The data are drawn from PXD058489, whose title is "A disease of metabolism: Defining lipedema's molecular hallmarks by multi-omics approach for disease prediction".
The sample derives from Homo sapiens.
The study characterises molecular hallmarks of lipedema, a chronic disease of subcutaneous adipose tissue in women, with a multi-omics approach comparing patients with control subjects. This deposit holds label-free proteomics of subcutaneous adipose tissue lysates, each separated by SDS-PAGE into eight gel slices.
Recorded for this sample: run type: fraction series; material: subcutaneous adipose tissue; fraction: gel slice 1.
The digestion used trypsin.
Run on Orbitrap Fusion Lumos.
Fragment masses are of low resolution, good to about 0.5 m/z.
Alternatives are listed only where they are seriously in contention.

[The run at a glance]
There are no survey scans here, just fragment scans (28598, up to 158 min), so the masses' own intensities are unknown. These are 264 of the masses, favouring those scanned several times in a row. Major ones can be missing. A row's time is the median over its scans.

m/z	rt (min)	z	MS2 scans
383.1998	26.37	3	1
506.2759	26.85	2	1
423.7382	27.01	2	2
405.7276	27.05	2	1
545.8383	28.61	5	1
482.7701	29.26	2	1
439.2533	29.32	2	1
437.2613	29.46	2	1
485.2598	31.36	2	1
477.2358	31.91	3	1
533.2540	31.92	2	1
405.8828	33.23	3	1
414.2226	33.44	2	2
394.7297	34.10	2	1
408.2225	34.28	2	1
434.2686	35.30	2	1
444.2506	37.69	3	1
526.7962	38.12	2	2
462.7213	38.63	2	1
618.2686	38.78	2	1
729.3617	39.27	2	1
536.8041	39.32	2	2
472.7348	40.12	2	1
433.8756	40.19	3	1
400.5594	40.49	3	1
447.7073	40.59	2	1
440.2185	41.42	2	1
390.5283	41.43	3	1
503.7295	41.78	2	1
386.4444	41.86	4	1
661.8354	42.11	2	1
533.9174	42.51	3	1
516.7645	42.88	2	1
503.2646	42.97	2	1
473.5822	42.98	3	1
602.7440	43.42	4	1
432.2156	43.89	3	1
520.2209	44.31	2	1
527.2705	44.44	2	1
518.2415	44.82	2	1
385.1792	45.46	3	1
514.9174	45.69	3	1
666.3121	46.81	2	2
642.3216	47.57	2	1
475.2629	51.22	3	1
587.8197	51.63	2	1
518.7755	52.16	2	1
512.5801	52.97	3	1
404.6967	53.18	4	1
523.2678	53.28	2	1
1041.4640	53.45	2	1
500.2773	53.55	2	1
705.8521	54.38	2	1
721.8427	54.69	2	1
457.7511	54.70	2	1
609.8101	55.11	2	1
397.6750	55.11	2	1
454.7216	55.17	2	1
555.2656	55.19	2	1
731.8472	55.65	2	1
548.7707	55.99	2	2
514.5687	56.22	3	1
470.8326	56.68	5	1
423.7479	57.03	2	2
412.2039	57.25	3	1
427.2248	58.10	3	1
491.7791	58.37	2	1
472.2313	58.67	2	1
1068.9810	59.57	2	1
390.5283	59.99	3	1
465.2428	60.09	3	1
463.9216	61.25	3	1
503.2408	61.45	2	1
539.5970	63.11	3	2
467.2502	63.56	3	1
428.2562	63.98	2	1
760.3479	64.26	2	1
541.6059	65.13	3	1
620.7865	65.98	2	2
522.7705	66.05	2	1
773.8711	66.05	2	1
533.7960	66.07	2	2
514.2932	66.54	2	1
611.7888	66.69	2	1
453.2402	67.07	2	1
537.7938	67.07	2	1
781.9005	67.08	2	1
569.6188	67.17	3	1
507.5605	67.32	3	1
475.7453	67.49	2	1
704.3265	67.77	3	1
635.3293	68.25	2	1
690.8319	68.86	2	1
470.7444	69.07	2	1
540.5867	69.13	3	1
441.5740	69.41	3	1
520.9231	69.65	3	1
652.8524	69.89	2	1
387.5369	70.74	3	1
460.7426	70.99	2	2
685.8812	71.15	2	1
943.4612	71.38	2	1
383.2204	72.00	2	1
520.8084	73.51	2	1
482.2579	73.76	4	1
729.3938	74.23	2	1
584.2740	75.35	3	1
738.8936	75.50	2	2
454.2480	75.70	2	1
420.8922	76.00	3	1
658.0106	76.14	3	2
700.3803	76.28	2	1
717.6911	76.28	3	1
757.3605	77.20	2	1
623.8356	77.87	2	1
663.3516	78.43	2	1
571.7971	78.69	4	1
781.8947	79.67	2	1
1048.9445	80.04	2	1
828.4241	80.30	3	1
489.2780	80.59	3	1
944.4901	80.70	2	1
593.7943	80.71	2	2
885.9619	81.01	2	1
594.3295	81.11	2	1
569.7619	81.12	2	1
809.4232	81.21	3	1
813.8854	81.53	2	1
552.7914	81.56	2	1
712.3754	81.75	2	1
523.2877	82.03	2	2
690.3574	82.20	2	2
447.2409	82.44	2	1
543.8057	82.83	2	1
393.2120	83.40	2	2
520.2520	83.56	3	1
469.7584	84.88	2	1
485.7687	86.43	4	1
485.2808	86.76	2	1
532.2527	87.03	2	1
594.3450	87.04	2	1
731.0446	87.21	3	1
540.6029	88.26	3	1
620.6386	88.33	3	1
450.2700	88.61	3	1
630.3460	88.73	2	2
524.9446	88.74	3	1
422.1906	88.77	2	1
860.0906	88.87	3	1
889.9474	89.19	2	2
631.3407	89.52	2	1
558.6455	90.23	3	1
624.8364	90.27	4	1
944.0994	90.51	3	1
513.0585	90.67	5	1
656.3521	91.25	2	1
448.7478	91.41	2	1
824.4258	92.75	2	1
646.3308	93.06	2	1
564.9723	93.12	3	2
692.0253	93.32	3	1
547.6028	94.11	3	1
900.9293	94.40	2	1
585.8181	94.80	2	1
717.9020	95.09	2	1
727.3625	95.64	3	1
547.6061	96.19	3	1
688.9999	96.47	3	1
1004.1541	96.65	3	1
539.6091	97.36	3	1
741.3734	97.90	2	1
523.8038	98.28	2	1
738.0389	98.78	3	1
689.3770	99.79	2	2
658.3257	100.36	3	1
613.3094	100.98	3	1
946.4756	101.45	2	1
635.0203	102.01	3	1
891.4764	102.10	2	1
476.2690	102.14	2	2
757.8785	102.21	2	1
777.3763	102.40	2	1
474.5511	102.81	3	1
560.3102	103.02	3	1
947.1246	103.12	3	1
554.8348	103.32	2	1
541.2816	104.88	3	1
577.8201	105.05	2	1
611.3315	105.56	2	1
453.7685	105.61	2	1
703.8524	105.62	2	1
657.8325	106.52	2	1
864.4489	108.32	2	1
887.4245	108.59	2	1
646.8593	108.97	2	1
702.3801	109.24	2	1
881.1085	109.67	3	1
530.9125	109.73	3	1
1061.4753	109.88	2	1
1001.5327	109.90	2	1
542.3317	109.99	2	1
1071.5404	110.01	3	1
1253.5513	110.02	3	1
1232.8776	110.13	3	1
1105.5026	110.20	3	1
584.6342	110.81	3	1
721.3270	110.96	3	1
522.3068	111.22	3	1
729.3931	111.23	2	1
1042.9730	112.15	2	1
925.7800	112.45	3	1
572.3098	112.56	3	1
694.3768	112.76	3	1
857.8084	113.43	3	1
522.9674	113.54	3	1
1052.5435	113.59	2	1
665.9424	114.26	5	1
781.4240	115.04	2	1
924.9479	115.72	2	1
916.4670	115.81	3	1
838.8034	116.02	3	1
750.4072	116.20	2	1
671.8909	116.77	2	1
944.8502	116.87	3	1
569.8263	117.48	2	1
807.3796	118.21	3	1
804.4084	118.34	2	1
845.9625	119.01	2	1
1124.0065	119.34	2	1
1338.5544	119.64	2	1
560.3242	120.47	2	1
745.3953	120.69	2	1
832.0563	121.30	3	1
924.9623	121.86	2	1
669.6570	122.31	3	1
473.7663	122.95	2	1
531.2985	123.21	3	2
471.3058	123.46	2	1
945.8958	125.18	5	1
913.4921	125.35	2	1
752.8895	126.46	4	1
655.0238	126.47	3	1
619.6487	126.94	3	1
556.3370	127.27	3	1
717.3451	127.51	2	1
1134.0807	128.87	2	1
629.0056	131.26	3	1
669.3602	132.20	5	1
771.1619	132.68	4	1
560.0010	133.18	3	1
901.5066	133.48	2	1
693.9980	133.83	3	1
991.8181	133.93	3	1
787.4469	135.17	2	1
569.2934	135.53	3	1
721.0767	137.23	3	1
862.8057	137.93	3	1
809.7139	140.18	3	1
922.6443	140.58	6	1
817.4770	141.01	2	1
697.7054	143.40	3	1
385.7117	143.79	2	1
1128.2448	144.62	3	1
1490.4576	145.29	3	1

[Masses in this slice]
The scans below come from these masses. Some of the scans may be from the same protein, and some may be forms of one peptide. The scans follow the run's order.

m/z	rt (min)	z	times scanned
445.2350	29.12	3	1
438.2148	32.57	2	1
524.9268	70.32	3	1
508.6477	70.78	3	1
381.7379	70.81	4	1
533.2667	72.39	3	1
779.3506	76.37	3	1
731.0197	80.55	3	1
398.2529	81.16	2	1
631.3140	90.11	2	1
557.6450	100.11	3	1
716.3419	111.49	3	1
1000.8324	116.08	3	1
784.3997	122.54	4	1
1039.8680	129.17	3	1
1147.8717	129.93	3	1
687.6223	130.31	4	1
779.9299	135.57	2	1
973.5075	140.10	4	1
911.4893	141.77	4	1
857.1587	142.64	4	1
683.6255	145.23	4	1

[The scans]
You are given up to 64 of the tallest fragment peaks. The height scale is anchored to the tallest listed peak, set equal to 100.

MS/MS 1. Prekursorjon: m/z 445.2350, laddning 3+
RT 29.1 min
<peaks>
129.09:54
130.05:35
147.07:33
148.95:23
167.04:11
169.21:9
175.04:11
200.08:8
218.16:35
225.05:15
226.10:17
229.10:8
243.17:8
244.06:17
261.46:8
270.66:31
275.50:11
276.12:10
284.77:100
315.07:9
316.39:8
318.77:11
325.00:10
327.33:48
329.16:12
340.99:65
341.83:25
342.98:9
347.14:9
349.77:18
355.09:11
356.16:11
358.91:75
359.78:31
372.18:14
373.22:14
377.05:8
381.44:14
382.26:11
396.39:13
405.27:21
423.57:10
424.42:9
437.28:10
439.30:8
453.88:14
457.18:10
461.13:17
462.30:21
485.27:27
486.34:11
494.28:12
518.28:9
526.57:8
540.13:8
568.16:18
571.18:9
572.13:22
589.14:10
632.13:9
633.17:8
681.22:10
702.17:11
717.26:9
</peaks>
Fragment assignments: 147.07 (y1), 218.16 (y2), 347.14 (y3), 461.13 (y4), 485.27 (b4), 316.39 (b5²⁺), 437.28 (b7²⁺), 494.28 (b8²⁺), 200.08 (y2-H2O), 329.16 (y3-H2O), 129.09 (a1 or y1-H2O), 486.34 (b4 iso1)
Matches:
1. RKAEM[Oxidation]LQNEAK (confident, 99%)
From: Laminin subunit beta-1 (LAMB1, P07942)

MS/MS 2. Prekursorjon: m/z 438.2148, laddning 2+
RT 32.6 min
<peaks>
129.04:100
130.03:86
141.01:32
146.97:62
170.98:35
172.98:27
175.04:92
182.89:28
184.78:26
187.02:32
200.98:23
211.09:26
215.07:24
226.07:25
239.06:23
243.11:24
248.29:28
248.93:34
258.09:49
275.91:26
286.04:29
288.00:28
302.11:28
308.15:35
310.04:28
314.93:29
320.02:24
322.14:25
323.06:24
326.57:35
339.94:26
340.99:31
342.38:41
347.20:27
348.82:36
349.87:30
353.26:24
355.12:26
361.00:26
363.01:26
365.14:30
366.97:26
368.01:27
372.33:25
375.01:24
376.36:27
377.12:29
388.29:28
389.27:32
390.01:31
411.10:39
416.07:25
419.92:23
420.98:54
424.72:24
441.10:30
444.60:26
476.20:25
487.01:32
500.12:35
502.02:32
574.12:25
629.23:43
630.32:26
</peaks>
Fragment assignments: 175.04 (y1), 288.00 (y2), 389.27 (y3), 574.12 (y5), 187.02 (b2), 302.11 (b3), 416.07 (b4), 487.01 (b5)
Matches:
1. ADDNATIR (possible, 60%)
From: Eukaryotic translation initiation factor 3 subunit G (EIF3G, O75821), if the peptide is right

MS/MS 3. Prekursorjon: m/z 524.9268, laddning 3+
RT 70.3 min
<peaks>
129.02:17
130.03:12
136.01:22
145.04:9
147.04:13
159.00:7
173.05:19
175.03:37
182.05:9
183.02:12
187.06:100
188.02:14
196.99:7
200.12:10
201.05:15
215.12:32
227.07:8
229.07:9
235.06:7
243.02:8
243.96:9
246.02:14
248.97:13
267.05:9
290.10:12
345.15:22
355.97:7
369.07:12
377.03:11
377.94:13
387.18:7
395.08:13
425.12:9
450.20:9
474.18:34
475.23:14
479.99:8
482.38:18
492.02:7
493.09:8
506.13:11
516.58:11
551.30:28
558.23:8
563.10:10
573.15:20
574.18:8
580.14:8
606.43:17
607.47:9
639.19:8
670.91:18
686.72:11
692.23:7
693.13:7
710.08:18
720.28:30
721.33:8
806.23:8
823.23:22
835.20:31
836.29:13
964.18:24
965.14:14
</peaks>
Fragment assignments: 175.03 (y1), 246.02 (y2), 345.15 (y3), 474.18 (y4), 573.15 (y5), 720.28 (y6), 551.30 (y9²⁺), 215.12 (b2), 229.07 (y2-NH3), 196.99 (b2-H2O), 187.06 (a2), 835.20 (y7 or b7-H2O), 475.23 (y4 iso1), 574.18 (y5 iso1), 721.33 (y6 iso1)
Matches:
1. TLEQHEN[Deamidated]FVEVAR (probable, 90%)
From: Ankyrin-1 (ANK1, P16157)

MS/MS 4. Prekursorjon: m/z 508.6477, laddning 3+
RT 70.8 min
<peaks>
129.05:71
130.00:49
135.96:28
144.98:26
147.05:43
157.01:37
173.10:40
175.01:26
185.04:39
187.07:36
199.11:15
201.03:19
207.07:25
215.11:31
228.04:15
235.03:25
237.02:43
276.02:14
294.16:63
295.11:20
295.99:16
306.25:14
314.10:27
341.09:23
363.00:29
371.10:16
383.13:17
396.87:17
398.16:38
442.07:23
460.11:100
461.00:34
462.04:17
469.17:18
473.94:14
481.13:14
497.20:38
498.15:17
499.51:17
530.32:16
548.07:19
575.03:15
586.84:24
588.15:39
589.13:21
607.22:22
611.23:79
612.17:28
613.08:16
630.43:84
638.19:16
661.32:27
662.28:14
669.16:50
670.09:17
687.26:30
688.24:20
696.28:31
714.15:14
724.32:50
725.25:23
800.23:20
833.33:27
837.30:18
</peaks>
Fragment assignments: 147.05 (y1), 276.02 (y2), 363.00 (y3), 460.11 (y4), 588.15 (y5), 687.26 (y6), 398.16 (b3), 497.20 (b4), 611.23 (b5), 306.25 (b5²⁺), 724.32 (b6), 442.07 (y4-H2O), 129.05 (a1 or y1-H2O), 469.17 (a4 or b8²⁺), 461.00 (y4 iso1), 498.15 (b4 iso1), 612.17 (b5 iso1), 725.25 (b6 iso1)
Matches:
1. RLQVNLLVKPSEK (confident, 99%)
From: Platelet glycoprotein 4 (CD36, P16671)

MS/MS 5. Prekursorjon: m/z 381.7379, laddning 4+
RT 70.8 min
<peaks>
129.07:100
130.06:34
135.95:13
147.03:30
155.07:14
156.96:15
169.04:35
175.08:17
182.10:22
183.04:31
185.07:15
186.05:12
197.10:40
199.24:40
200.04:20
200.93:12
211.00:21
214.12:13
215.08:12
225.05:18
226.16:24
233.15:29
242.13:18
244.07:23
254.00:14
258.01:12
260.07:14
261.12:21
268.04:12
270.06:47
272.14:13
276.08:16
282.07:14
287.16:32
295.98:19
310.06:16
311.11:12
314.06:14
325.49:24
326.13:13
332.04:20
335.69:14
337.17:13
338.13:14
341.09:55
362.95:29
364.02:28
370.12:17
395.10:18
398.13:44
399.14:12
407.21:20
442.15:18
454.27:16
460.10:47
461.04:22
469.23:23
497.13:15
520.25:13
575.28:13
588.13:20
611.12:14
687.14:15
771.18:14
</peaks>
The same neutral mass as scan 4, at another charge and at about the same time. Shared peaks include that scan's b3, b4, y1, y2 and y4.
Fragment assignments: 147.03 (y1), 276.08 (y2), 182.10 (y3²⁺), 460.10 (y4), 270.06 (b2), 398.13 (b3), 497.13 (b4), 258.01 (y2-H2O), 442.15 (y4-H2O), 242.13 (a2), 370.12 (a3), 129.07 (a1 or y1-H2O), 362.95 (y3 or b6²⁺), 469.23 (a4 or b8²⁺), 399.14 (b3 iso1)
Matches:
1. RLQVNLLVKPSEK (confident, 99%)
From: Platelet glycoprotein 4 (CD36, P16671)

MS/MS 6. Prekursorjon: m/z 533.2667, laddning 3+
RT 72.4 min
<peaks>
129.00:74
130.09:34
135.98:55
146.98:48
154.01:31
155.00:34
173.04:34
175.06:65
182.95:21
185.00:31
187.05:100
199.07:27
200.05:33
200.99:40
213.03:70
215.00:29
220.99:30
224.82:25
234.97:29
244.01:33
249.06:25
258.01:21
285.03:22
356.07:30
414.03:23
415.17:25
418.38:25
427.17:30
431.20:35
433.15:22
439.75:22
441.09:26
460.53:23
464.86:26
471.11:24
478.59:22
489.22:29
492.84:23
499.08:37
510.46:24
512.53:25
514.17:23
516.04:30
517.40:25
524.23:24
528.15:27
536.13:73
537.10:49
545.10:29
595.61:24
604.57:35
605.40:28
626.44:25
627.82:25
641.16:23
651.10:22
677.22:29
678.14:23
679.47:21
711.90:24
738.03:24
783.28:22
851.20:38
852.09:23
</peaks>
Fragment assignments: 175.06 (y1), 187.05 (b2), 244.01 (b5²⁺), 641.16 (b7), 427.17 (b10²⁺), 517.40 (b13-H2O²⁺)
Matches:
1. GERGSPGGPGAAGFPGAR (confident, 99%)
From: Collagen alpha-1(III) chain (COL3A1, P02461)

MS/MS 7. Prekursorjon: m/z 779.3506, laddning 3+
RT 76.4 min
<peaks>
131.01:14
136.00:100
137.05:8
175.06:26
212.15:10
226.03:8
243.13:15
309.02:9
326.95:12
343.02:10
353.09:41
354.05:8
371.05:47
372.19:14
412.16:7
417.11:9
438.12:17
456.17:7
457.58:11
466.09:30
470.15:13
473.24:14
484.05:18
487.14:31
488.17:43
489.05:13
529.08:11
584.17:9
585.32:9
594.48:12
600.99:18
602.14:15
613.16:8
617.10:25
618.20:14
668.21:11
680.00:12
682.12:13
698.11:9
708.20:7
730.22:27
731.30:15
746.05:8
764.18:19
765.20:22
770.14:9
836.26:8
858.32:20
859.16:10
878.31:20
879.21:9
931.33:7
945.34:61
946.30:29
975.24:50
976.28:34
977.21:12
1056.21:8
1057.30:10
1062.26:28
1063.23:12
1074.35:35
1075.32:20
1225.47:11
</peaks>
Fragment assignments: 175.06 (y1), 353.09 (y6²⁺), 836.26 (y7), 487.14 (y8²⁺), 1074.35 (y9), 668.21 (y11²⁺), 488.17 (y12³⁺), 617.10 (b6), 309.02 (b6²⁺), 682.12 (b12²⁺), 1056.21 (y9-H2O), 1057.30 (y9-NH3), 226.03 (b2-H2O), 1075.32 (y9 iso1)
Matches:
1. KDAMGNTRQEMTHMVNAMDR (probable, 90%)
From: Receptor-type tyrosine-protein phosphatase kappa (PTPRK, Q15262)

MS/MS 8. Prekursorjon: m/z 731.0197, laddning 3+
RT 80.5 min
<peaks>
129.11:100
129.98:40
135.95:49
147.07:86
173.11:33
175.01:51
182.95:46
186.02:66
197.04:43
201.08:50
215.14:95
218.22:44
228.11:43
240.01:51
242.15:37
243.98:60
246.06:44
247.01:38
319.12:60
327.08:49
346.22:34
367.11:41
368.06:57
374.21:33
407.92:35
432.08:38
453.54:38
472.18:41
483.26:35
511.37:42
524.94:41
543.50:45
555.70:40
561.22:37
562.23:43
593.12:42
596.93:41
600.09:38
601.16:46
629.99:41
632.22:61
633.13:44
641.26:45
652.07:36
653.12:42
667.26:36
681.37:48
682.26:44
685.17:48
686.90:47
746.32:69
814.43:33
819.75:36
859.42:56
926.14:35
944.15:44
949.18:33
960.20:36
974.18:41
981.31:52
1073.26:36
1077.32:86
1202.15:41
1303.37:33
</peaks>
Fragment assignments: 147.07 (y1), 218.22 (y2), 319.12 (y3), 432.08 (y4), 561.22 (y5), 632.22 (y6), 746.32 (y7), 859.42 (y8), 981.31 (y17²⁺), 201.08 (a2)
Matches:
1. EVTERAEEEEEINAELTAK via the M+1 peak (confident, 99%)
From: Myosin-8 (MYH8, P13535)

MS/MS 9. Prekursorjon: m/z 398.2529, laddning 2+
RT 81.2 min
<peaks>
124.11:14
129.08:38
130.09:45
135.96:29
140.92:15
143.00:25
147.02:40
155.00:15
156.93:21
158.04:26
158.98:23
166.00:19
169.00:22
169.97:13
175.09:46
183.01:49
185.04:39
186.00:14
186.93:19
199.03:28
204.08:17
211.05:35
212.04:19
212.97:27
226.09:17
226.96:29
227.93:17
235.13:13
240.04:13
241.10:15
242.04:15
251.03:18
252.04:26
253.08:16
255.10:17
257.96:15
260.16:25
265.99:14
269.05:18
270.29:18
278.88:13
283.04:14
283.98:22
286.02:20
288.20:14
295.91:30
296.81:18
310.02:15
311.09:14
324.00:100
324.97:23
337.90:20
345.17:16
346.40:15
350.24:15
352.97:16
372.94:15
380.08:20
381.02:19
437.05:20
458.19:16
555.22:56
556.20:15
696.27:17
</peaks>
Fragment assignments: 147.02 (y1), 260.16 (y2), 226.96 (b2), 324.00 (b3), 129.08 (y1-H2O), 199.03 (a2), 295.91 (a3)
Matches:
1. EPPVIIK (possible, 50%)
From: Neurite extension and migration factor (NEXMIF, Q5QGS0), if the peptide is right

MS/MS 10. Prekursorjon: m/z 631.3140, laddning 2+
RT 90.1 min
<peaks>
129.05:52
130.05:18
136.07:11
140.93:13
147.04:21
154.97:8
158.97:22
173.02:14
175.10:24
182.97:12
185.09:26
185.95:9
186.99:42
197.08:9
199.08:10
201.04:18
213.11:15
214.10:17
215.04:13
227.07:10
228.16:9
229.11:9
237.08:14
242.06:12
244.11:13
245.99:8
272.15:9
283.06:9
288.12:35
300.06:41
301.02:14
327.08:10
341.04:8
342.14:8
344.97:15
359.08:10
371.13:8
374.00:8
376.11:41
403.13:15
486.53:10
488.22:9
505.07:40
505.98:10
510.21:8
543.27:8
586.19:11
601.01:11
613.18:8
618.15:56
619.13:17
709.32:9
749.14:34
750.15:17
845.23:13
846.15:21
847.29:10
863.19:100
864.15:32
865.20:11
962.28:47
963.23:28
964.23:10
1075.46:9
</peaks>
Fragment assignments: 175.10 (y1), 376.11 (y4), 505.07 (y5), 618.15 (y6), 749.14 (y7), 863.19 (y8), 962.28 (y9), 1075.46 (y10), 186.99 (b2), 300.06 (b3), 359.08 (y4-NH3), 845.23 (y8-H2O), 158.97 (a2), 272.15 (a3), 371.13 (a4), 505.98 (y5 iso1), 619.13 (y6 iso1), 750.15 (y7 iso1), 864.15 (y8 iso1), 963.23 (y9 iso1)
Matches:
1. GEIVNMLEGSGR (confident, 99%)
From: Ankyrin-1 (ANK1, P16157)

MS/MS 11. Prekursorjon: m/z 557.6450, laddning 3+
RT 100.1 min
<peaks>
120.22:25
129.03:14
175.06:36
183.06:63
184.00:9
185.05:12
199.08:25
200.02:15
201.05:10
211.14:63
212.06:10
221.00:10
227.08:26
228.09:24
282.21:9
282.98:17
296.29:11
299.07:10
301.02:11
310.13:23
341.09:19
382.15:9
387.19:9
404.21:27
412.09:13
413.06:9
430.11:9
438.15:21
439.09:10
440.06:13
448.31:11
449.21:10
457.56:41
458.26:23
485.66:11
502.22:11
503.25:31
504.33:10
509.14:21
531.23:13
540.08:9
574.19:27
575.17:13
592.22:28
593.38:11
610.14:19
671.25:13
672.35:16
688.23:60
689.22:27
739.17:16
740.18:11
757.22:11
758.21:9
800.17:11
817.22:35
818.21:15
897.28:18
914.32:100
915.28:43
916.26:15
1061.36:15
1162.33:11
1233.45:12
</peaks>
Fragment assignments: 175.06 (y1), 404.21 (y3), 503.25 (y4), 574.19 (y5), 688.23 (y6), 817.22 (y7), 914.32 (y8), 457.56 (y8²⁺), 1061.36 (y9), 531.23 (y9²⁺), 1162.33 (y10), 1233.45 (y11), 412.09 (y11³⁺), 211.14 (b2), 310.13 (b3), 438.15 (b4), 509.14 (b5), 610.14 (b6), 757.22 (b7), 387.19 (y3-NH3), 671.25 (y6-NH3), 592.22 (b6-H2O), 183.06 (a2), 282.21 (a3), 504.33 (y4 iso1), 575.17 (y5 iso1), 593.38 (b6-H2O iso1), 689.22 (y6 iso1), 818.21 (y7 iso1), 915.28 (y8 iso1)
Matches:
1. PLVQATFPENAVTKR (confident, 99%)
From: Ankyrin-1 (ANK1, P16157)

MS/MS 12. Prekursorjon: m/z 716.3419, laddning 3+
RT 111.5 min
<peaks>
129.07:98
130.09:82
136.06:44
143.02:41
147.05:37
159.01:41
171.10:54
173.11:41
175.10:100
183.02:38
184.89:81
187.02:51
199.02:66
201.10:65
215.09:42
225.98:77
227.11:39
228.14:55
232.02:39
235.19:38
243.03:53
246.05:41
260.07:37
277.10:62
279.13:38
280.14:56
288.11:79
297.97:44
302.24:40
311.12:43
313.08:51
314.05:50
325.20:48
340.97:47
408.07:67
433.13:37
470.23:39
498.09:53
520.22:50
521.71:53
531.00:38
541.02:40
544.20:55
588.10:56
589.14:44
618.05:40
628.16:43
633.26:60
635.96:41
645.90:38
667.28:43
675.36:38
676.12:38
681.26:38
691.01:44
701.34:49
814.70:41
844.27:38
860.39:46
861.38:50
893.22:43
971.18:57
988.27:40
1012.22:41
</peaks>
Fragment assignments: 175.10 (y1), 288.11 (y2), 633.26 (y5), 860.39 (y7), 277.10 (b2), 408.07 (b3), 701.34 (b12²⁺)
Matches:
1. M[Oxidation]EMPSTPQQLQNLTEDIR (likely, 80%)
2. MEM[Oxidation]PSTPQQLQNLTEDIR (unlikely, 10%)
From: Laminin subunit beta-1 (LAMB1, P07942)

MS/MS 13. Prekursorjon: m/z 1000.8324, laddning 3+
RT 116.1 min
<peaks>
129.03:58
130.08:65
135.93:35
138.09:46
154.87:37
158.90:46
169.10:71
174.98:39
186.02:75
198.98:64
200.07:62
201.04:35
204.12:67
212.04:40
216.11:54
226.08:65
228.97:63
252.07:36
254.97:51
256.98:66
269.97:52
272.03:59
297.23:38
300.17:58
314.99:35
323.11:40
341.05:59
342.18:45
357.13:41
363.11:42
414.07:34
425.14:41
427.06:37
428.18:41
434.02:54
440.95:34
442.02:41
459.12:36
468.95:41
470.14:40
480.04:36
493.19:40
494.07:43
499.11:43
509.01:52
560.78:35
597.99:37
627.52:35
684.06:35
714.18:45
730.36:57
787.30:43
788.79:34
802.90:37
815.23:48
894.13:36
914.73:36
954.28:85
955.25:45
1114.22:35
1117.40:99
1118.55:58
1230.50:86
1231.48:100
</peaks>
Fragment assignments: 174.98 (y1), 272.03 (y2), 730.36 (y7), 954.28 (y9), 1117.40 (y10), 1230.50 (y11), 787.30 (y15²⁺), 129.03 (b2), 256.98 (b3), 425.14 (b5), 228.97 (a3), 135.93 (imm. Y), 955.25 (y9 iso1), 1118.55 (y10 iso1)
Matches:
1. AGQPATAFSQQDLLDGAVLYSHNGSLSPR (probable, 90%)
From: Chondroitin sulfate proteoglycan 4 (CSPG4, Q6UVK1)

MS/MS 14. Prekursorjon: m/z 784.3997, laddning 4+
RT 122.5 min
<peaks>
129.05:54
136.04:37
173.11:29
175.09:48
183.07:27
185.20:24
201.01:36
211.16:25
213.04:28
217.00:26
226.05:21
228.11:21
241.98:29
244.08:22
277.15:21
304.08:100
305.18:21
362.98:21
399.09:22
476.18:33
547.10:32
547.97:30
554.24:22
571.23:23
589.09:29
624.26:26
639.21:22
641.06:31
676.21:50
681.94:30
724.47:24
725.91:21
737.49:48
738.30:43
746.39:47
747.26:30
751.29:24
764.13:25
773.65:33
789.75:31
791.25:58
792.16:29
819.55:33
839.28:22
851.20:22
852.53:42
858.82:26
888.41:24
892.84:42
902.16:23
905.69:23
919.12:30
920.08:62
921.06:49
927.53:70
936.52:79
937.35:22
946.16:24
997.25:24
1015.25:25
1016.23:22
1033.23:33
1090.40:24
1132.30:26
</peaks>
Fragment assignments: 175.09 (y1), 304.08 (y2), 476.18 (y4), 547.10 (y5), 791.25 (y7), 1033.23 (y9), 1132.30 (y10), 773.65 (y14²⁺), 201.01 (b2), 589.09 (b5), 746.39 (b13²⁺), 902.16 (b16²⁺), 183.07 (b2-H2O), 571.23 (b5-H2O), 936.52 (b17-H2O²⁺), 173.11 (a2), 676.21 (y6 or b6), 792.16 (y7 iso1)
Matches:
1. SILQM[Oxidation]SLDHHIVTPLTSLVIEN[Deamidated]EAGDER (confident, 98%)
From: Inter-alpha-trypsin inhibitor heavy chain H2 (ITIH2, P19823)

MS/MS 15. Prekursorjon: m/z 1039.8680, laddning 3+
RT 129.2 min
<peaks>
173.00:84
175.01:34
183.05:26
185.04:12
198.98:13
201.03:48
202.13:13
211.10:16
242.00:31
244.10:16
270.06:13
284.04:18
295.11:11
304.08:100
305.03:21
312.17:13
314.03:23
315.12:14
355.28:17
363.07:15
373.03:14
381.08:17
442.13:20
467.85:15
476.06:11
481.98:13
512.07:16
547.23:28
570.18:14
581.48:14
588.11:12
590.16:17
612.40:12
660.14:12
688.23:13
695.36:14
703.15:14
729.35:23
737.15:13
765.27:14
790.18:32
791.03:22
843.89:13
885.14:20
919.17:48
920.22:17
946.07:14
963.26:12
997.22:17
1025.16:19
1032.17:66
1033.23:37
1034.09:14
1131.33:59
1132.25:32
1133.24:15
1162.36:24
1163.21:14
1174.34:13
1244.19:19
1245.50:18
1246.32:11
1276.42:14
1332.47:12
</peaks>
Relative to scan 14, this peptide measures about 16.99 Da lighter. The peaks in common include scan 14's b2, y1, y2, y4 and y5.
Fragment assignments: 175.01 (y1), 304.08 (y2), 476.06 (y4), 547.23 (y5), 790.18 (y7), 919.17 (y8), 1032.17 (y9), 1131.33 (y10), 201.03 (b2), 314.03 (b3), 442.13 (b4), 660.14 (b6), 1025.16 (b9), 1162.36 (b10), 173.00 (a2), 920.22 (y8 iso1), 1033.23 (y9 iso1), 1132.25 (y10 iso1), 1163.21 (b10 iso1)
Matches:
1. SILQMSLDHHIVTPLTSLVIENEAGDER (confident, 99%)
From: Inter-alpha-trypsin inhibitor heavy chain H2 (ITIH2, P19823)

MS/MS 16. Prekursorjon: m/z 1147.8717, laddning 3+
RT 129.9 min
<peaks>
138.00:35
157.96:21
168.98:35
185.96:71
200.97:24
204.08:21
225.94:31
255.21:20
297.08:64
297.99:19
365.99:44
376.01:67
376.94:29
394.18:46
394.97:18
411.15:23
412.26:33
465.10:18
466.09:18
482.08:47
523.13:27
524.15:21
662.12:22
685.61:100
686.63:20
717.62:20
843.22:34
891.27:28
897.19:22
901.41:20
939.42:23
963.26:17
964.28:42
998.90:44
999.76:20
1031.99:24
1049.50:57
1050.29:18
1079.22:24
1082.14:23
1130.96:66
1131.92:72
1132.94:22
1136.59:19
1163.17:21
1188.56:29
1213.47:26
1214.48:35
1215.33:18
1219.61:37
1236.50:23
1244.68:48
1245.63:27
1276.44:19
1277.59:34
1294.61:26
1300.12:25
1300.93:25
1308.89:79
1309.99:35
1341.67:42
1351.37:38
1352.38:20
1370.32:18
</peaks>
Fragment assignments: 376.01 (y4), 1277.59 (y12), 717.62 (y13²⁺), 939.42 (y17²⁺), 1163.17 (y21²⁺), 1219.61 (y22²⁺), 891.27 (b16²⁺), 168.98 (b2-H2O), 297.08 (b3-H2O), 411.15 (b4-H2O)
Matches:
1. EGQNANM[Oxidation]ENLYTALQSIDRGEIVNM[Oxidation]LEGSGR (possible, 60%)
From: Ankyrin-1 (ANK1, P16157), if the peptide is right

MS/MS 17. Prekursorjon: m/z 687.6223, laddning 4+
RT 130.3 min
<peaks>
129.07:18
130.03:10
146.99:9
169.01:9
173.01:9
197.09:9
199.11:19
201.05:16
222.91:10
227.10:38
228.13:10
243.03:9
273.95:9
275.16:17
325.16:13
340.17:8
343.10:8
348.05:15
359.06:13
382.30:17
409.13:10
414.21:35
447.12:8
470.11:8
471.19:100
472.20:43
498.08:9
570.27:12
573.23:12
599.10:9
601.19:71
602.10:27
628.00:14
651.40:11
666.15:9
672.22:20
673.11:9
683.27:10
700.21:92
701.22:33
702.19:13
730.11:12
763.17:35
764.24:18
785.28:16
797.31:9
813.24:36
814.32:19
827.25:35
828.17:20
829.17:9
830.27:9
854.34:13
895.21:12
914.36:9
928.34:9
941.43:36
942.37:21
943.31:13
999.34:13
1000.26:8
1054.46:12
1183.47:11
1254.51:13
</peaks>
Fragment assignments: 146.99 (y1), 275.16 (y2), 471.19 (y4), 570.27 (y5), 854.34 (y8), 941.43 (y9), 1054.46 (y10), 1183.47 (y11), 1254.51 (y12), 628.00 (y12²⁺), 359.06 (b3), 601.19 (b5), 700.21 (b6), 813.24 (b7), 999.34 (b9), 573.23 (a5), 672.22 (a6), 914.36 (a8), 797.31 (y7 or y22³⁺), 602.10 (b5 iso1), 701.22 (b6 iso1), 814.32 (b7 iso1), 1000.26 (b9 iso1)
Matches:
1. SRDIEVLEGM[Oxidation]SLFAELSGNLVPVKK (confident, 99%)
From: Ankyrin-1 (ANK1, P16157)

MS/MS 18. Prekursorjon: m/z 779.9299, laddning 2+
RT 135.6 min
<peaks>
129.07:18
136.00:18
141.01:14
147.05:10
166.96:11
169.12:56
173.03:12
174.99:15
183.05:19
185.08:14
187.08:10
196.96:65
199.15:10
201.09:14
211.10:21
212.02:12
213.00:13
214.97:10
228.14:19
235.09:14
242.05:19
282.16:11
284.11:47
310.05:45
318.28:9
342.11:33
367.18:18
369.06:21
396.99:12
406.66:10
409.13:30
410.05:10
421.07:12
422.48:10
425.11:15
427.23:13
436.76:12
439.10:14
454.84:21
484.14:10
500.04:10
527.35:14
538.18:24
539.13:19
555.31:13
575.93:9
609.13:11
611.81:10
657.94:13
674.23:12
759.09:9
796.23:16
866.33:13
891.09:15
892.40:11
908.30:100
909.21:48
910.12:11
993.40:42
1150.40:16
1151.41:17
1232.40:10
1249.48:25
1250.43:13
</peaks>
Fragment assignments: 174.99 (y1), 369.06 (y3), 674.23 (y6), 908.30 (y8), 454.84 (y8²⁺), 1150.40 (y10), 575.93 (y10²⁺), 1249.48 (y11), 196.96 (b2), 310.05 (b3), 409.13 (b4), 538.18 (b5), 214.97 (y2-NH3), 439.10 (y4-NH3), 169.12 (a2), 282.16 (a3), 410.05 (b4 iso1), 909.21 (y8 iso1), 1250.43 (y11 iso1)
Matches:
1. PVIVEIPHFASHGR (confident, 99%)
From: Ankyrin-1 (ANK1, P16157)

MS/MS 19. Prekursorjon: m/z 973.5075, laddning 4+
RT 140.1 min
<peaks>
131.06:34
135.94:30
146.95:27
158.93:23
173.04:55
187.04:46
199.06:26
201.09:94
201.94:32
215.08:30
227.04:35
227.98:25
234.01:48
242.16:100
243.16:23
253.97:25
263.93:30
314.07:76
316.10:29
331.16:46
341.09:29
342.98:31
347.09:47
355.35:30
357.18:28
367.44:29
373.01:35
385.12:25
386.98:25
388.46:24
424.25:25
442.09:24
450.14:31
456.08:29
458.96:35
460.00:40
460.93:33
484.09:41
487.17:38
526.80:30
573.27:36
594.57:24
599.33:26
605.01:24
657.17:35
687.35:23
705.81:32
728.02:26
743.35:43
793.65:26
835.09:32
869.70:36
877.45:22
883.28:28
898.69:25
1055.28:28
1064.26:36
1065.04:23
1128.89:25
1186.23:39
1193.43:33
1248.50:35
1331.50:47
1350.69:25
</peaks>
Fragment assignments: 146.95 (y1), 234.01 (y2), 347.09 (y3), 573.27 (y5), 743.35 (y7), 1064.26 (y20²⁺), 1350.69 (y26²⁺), 201.09 (b2), 314.07 (b3), 442.09 (b4), 877.45 (b9), 173.04 (a2), 1193.43 (y23²⁺ or y35³⁺), 135.94 (imm. Y)
Matches:
1. SLLQYGGSANAESVQGVTPLHLAAQEGHAEMVALLLSK via the M+1 peak (possible, 40%)
2. SLLQYGGSANAESVQGVTPLHLAAQ[Deamidated]EGHAEMVALLLSK (unlikely, 30%)
3. SLLQYGGSAN[Deamidated]AESVQGVTPLHLAAQEGHAEMVALLLSK (unlikely, 10%)
4. SLLQYGGSANAESVQ[Deamidated]GVTPLHLAAQEGHAEMVALLLSK (unlikely, 5%)
From: Ankyrin-1 (ANK1, P16157)

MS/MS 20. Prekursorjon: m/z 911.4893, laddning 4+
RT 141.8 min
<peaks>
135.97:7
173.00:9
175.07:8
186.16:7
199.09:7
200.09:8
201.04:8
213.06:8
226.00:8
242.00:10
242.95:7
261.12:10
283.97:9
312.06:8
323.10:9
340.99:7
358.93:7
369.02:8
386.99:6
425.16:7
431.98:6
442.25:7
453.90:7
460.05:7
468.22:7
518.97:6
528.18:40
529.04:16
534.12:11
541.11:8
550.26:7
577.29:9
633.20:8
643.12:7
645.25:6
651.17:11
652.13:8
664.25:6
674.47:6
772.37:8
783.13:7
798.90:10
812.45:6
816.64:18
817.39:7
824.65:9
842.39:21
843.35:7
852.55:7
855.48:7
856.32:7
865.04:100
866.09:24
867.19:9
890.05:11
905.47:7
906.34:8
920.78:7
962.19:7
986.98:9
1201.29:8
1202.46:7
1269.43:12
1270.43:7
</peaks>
Fragment assignments: 175.07 (y1), 528.18 (y5), 643.12 (y6), 772.37 (y7), 1269.43 (y12), 816.64 (y15²⁺), 865.04 (y16²⁺), 340.99 (b4), 651.17 (b6), 226.00 (b3-H2O), 323.10 (b4-H2O), 633.20 (b6-H2O), 135.97 (imm. Y), 529.04 (y5 iso1), 1270.43 (y12 iso1)
Matches:
1. VSGPYFPTLLGLSLQVLEPPQHGALQKEDGPQAR (probable, 90%)
From: Chondroitin sulfate proteoglycan 4 (CSPG4, Q6UVK1)

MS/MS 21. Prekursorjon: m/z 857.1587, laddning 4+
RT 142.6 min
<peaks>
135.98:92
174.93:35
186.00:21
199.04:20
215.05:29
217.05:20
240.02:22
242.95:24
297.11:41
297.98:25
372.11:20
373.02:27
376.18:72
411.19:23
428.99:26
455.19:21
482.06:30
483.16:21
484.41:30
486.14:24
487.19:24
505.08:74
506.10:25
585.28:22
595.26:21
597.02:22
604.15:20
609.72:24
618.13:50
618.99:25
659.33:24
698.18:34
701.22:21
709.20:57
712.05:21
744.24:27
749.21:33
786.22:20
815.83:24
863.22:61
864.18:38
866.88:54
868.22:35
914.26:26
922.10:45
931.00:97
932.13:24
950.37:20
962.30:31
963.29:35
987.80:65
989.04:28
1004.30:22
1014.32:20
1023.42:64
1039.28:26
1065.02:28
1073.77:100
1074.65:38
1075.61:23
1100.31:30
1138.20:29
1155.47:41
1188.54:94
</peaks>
Against scan 10, the neutral mass is about 2163.99 Da heavier. Recurring here: scan 10's y1, y4, y5, y6, y7, y8 and y9.
Fragment assignments: 174.93 (y1), 376.18 (y4), 505.08 (y5), 618.13 (y6), 749.21 (y7), 863.22 (y8), 962.30 (y9), 709.20 (y13²⁺), 866.88 (y16²⁺), 931.00 (y17²⁺), 987.80 (y18²⁺), 1023.42 (y19²⁺), 1155.47 (y21²⁺), 428.99 (b4), 1004.30 (b9), 597.02 (b6-NH3), 1100.31 (b10-NH3), 215.05 (b4²⁺ or y2-NH3), 482.06 (b5-H2O or y9²⁺), 1073.77 (y20²⁺ or b19-H2O²⁺), 135.98 (imm. Y), 506.10 (y5 iso1), 618.99 (y6 iso1), 864.18 (y8 iso1)
Matches:
1. EGQNANM[Oxidation]ENLYTALQSIDRGEIVNMLEGSGR (confident, 99%)
From: Ankyrin-1 (ANK1, P16157)

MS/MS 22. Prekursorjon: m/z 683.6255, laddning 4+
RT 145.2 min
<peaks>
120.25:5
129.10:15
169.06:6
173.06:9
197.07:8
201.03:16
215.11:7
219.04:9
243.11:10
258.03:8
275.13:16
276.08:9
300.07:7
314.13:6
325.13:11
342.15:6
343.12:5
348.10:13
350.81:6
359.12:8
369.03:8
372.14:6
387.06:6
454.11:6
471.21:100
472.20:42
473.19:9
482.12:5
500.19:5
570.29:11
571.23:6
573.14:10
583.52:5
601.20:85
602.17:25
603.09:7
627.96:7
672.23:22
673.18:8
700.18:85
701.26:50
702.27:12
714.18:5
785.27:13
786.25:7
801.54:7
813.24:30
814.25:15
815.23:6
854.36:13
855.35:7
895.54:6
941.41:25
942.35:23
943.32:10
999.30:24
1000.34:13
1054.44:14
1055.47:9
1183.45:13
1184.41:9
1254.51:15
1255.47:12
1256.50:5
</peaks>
Relative to scan 17, this peptide measures about 15.99 Da lighter. Shared peaks include scan 17's y4, y5, y8, y9, y10, y11, y12 and y12²⁺.
Fragment assignments: 275.13 (y2), 471.21 (y4), 570.29 (y5), 854.36 (y8), 941.41 (y9), 1054.44 (y10), 1183.45 (y11), 1254.51 (y12), 627.96 (y12²⁺), 801.54 (y15²⁺), 895.54 (y17²⁺), 359.12 (b3), 601.20 (b5), 700.18 (b6), 813.24 (b7), 999.30 (b9), 500.19 (b9²⁺), 258.03 (y2-NH3), 573.14 (a5), 785.27 (a7), 472.20 (y4 iso1), 602.17 (b5 iso1), 814.25 (b7 iso1), 855.35 (y8 iso1), 1000.34 (b9 iso1), 1055.47 (y10 iso1), 1184.41 (y11 iso1), 1255.47 (y12 iso1)
Matches:
1. SRDIEVLEGMSLFAELSGNLVPVKK (confident, 99%)
From: Ankyrin-1 (ANK1, P16157)

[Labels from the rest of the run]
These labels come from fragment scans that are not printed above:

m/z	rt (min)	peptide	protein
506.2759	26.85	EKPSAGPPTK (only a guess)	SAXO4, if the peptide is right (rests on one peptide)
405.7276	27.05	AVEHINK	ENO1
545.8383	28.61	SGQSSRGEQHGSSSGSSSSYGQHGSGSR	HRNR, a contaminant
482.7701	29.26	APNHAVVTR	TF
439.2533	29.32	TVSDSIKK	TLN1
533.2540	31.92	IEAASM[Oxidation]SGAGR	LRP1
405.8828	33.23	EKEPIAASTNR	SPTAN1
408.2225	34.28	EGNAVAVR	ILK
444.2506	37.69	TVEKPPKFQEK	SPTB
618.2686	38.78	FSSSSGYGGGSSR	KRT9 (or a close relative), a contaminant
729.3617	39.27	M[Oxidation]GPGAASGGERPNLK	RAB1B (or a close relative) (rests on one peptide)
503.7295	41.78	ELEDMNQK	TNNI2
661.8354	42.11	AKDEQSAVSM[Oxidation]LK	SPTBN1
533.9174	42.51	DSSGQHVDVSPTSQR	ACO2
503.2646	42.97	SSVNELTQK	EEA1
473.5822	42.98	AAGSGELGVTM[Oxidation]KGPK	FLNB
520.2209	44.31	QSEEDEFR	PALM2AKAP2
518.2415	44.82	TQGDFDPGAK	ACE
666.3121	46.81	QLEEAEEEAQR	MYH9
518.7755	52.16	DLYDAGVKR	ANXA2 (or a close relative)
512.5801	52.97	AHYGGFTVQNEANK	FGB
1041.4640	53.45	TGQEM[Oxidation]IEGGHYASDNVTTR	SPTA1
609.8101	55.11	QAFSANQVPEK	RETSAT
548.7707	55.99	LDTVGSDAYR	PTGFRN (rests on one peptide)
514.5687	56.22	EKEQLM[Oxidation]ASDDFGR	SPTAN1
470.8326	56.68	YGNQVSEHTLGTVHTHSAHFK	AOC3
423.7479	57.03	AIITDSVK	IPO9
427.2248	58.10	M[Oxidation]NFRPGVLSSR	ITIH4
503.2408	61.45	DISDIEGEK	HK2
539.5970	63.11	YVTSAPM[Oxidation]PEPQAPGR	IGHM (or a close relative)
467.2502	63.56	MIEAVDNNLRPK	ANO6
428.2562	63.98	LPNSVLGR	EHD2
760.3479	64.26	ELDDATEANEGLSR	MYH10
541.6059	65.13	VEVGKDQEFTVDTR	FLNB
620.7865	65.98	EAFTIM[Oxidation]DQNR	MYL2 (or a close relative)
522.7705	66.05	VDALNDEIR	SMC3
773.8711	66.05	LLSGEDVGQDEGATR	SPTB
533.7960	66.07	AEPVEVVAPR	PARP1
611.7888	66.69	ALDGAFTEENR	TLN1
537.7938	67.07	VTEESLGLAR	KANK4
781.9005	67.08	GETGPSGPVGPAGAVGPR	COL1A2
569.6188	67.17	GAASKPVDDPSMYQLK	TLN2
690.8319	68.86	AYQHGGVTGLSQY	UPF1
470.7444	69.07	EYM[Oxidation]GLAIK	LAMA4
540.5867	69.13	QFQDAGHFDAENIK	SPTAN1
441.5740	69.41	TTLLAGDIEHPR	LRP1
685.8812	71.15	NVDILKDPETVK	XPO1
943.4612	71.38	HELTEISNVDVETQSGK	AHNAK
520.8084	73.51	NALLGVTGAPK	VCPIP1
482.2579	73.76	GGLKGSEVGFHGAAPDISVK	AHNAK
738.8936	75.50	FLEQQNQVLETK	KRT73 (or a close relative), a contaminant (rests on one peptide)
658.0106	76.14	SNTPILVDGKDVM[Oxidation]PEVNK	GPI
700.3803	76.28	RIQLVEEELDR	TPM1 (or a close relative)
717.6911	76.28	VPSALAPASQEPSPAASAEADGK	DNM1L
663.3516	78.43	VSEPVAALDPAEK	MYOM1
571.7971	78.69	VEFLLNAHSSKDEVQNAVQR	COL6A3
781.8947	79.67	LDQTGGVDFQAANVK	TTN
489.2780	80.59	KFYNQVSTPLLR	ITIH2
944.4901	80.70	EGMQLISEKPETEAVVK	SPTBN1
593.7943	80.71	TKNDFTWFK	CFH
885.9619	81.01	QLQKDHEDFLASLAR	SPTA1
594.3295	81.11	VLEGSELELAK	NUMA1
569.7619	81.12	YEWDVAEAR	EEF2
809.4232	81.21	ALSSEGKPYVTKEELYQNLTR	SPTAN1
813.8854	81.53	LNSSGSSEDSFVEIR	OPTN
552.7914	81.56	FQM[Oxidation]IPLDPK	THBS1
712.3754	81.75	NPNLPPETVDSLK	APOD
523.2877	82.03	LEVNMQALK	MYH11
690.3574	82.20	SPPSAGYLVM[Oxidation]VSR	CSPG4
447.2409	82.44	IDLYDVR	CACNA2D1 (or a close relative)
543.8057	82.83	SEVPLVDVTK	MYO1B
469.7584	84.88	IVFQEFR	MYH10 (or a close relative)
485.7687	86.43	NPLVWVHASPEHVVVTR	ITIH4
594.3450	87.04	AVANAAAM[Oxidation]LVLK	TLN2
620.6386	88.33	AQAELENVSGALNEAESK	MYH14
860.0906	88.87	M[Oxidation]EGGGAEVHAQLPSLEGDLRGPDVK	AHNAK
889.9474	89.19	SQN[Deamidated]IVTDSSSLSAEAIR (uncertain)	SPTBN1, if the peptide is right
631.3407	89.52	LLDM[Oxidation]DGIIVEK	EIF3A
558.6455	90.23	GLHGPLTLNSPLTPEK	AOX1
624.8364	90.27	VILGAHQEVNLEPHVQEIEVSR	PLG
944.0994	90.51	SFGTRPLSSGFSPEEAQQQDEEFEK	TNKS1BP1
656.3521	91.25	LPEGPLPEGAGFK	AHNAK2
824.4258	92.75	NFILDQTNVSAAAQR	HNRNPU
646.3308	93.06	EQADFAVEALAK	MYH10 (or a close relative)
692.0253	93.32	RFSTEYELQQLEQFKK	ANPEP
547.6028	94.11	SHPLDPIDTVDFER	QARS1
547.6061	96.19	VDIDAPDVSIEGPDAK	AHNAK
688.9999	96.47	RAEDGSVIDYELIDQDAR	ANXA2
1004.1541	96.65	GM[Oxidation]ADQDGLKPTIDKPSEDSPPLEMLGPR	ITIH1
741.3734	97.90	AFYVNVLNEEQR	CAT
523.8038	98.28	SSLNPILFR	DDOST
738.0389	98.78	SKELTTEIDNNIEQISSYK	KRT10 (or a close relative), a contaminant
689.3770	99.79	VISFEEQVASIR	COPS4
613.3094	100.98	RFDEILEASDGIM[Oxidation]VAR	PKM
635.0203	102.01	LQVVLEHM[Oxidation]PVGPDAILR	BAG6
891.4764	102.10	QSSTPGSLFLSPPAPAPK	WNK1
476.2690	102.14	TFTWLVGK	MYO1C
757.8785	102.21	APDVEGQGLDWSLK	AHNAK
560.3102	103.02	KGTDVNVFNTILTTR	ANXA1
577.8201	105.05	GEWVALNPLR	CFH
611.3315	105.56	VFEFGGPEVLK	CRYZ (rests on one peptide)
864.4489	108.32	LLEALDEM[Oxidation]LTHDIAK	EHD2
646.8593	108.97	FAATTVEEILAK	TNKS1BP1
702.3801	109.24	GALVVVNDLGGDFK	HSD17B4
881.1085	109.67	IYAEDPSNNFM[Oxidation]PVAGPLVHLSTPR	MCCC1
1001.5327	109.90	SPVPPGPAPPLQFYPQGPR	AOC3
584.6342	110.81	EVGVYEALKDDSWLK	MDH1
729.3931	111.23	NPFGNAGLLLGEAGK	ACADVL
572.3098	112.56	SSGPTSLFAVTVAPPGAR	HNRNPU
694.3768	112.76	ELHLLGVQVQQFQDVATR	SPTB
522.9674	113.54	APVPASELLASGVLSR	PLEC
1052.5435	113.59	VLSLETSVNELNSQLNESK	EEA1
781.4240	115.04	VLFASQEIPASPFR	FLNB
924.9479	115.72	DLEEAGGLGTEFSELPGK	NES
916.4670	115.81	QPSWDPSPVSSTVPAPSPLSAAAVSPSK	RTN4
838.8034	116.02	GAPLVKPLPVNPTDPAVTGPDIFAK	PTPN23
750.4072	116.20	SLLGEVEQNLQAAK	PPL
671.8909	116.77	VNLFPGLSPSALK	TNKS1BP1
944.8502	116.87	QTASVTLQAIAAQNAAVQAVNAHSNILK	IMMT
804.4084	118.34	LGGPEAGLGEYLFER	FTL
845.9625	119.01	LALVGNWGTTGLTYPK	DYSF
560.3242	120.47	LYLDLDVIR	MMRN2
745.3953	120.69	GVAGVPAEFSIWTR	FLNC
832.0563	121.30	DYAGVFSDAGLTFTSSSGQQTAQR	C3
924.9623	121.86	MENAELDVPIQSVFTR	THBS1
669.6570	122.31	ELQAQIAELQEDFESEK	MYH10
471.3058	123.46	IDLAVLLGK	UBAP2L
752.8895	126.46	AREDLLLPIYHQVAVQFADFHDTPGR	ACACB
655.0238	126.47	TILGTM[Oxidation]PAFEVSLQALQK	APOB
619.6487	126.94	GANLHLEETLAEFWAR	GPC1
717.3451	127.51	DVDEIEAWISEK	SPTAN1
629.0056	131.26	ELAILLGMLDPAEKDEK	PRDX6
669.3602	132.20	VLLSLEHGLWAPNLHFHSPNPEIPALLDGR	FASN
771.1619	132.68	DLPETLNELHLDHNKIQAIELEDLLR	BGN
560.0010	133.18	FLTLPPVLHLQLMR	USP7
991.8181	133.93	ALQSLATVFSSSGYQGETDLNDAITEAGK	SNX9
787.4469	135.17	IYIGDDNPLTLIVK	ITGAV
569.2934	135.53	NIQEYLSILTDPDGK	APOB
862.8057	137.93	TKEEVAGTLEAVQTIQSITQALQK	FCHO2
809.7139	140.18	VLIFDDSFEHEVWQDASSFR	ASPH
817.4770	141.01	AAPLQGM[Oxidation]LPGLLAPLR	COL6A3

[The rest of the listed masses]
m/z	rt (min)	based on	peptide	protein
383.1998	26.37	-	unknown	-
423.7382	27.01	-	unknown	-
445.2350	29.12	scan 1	RKAEM[Oxidation]LQNEAK	LAMB1
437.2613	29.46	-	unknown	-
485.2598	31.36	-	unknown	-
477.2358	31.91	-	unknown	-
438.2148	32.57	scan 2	ADDNATIR (uncertain)	EIF3G, if the peptide is right
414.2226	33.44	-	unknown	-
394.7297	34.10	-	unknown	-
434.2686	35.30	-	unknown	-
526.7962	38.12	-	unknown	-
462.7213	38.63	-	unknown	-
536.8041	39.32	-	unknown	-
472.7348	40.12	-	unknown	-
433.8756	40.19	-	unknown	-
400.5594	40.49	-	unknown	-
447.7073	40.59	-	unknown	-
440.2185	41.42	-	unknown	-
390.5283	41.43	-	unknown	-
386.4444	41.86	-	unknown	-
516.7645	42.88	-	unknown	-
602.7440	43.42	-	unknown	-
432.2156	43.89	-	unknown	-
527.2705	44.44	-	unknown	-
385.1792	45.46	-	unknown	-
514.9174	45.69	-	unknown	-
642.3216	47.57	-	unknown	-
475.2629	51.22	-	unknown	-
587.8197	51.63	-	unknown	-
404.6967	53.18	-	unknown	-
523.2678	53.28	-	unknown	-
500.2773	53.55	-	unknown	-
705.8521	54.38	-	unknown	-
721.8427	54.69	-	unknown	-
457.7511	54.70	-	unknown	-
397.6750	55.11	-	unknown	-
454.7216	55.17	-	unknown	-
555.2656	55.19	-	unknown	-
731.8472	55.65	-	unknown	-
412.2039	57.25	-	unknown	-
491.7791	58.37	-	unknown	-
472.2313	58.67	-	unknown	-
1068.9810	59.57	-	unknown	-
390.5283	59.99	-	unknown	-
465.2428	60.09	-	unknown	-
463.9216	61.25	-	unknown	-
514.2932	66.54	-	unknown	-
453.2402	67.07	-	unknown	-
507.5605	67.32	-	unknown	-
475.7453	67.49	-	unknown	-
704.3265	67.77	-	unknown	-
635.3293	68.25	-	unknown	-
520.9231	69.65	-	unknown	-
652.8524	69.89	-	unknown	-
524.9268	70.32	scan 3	TLEQHEN[Deamidated]FVEVAR	ANK1
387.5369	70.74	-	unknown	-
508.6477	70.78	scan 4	RLQVNLLVKPSEK	CD36
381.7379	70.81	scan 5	RLQVNLLVKPSEK	CD36
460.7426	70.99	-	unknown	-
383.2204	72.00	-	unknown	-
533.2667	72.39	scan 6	GERGSPGGPGAAGFPGAR	COL3A1
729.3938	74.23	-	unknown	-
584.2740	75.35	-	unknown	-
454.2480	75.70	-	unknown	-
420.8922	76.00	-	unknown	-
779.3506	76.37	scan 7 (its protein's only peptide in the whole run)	KDAMGNTRQEMTHMVNAMDR	PTPRK (rests on one peptide)
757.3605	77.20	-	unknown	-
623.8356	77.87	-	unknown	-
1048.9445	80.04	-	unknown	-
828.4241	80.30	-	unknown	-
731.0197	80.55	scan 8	EVTERAEEEEEINAELTAK via the M+1 peak	MYH8
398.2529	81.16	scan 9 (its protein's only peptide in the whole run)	EPPVIIK (only a guess)	NEXMIF, if the peptide is right (rests on one peptide)
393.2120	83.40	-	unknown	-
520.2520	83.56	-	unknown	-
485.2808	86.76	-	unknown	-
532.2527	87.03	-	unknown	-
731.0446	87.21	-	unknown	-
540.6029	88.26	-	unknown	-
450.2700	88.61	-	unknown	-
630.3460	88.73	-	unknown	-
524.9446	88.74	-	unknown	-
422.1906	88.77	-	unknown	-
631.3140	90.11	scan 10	GEIVNMLEGSGR	ANK1
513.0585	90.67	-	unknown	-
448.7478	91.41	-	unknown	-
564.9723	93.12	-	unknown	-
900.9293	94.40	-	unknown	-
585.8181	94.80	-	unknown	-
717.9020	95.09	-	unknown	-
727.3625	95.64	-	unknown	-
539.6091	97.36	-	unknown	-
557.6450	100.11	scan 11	PLVQATFPENAVTKR	ANK1
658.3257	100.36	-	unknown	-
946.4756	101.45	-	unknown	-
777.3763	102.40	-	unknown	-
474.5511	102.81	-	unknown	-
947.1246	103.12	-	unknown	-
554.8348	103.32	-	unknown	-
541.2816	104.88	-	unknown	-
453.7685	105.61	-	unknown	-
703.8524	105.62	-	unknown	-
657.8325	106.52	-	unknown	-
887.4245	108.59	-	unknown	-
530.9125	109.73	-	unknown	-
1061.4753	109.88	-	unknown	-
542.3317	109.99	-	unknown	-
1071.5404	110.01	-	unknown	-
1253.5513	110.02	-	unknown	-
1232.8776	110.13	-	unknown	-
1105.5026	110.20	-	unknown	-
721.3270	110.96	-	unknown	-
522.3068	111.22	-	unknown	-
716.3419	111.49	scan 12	M[Oxidation]EMPSTPQQLQNLTEDIR (site uncertain)	LAMB1
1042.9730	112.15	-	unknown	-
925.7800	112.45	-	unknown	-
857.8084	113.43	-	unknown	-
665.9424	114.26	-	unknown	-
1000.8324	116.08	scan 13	AGQPATAFSQQDLLDGAVLYSHNGSLSPR	CSPG4
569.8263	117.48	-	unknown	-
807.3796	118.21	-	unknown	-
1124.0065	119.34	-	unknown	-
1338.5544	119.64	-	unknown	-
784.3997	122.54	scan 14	SILQM[Oxidation]SLDHHIVTPLTSLVIEN[Deamidated]EAGDER	ITIH2
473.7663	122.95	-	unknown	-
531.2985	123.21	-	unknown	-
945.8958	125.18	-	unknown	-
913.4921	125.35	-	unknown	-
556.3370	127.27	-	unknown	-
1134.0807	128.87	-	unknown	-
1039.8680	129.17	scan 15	SILQMSLDHHIVTPLTSLVIENEAGDER	ITIH2
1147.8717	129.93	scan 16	EGQNANM[Oxidation]ENLYTALQSIDRGEIVNM[Oxidation]LEGSGR (uncertain)	ANK1, if the peptide is right
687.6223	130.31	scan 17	SRDIEVLEGM[Oxidation]SLFAELSGNLVPVKK	ANK1
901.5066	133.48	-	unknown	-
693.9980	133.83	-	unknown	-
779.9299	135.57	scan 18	PVIVEIPHFASHGR	ANK1
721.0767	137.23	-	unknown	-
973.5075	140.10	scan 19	SLLQYGGSANAESVQGVTPLHLAAQEGHAEMVALLLSK via the M+1 peak (modification uncertain)	ANK1
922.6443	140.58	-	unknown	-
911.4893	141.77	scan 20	VSGPYFPTLLGLSLQVLEPPQHGALQKEDGPQAR	CSPG4
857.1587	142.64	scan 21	EGQNANM[Oxidation]ENLYTALQSIDRGEIVNMLEGSGR	ANK1
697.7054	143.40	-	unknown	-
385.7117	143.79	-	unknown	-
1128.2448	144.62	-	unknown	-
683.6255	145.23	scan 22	SRDIEVLEGMSLFAELSGNLVPVKK	ANK1
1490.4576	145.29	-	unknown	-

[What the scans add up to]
- Scans 1 and 12: 2 peptides of Laminin subunit beta-1 (LAMB1, P07942). These scans cover residues 1531-1548 and 1717-1727 of its 1786 residues.
- Scans 3, 10, 11, 17, 18, 19, 21 and 22: 7 peptides of Ankyrin-1 (ANK1, P16157). These scans cover residues 620-657, 988-1001, 1089-1103, 1269-1306 and 1458-1488 of its 1881 residues. Scan 16 may belong here too.
- Scans 13 and 20: 2 peptides of Chondroitin sulfate proteoglycan 4 (CSPG4, Q6UVK1). These scans cover residues 1180-1208 and 1382-1415 of its 2322 residues.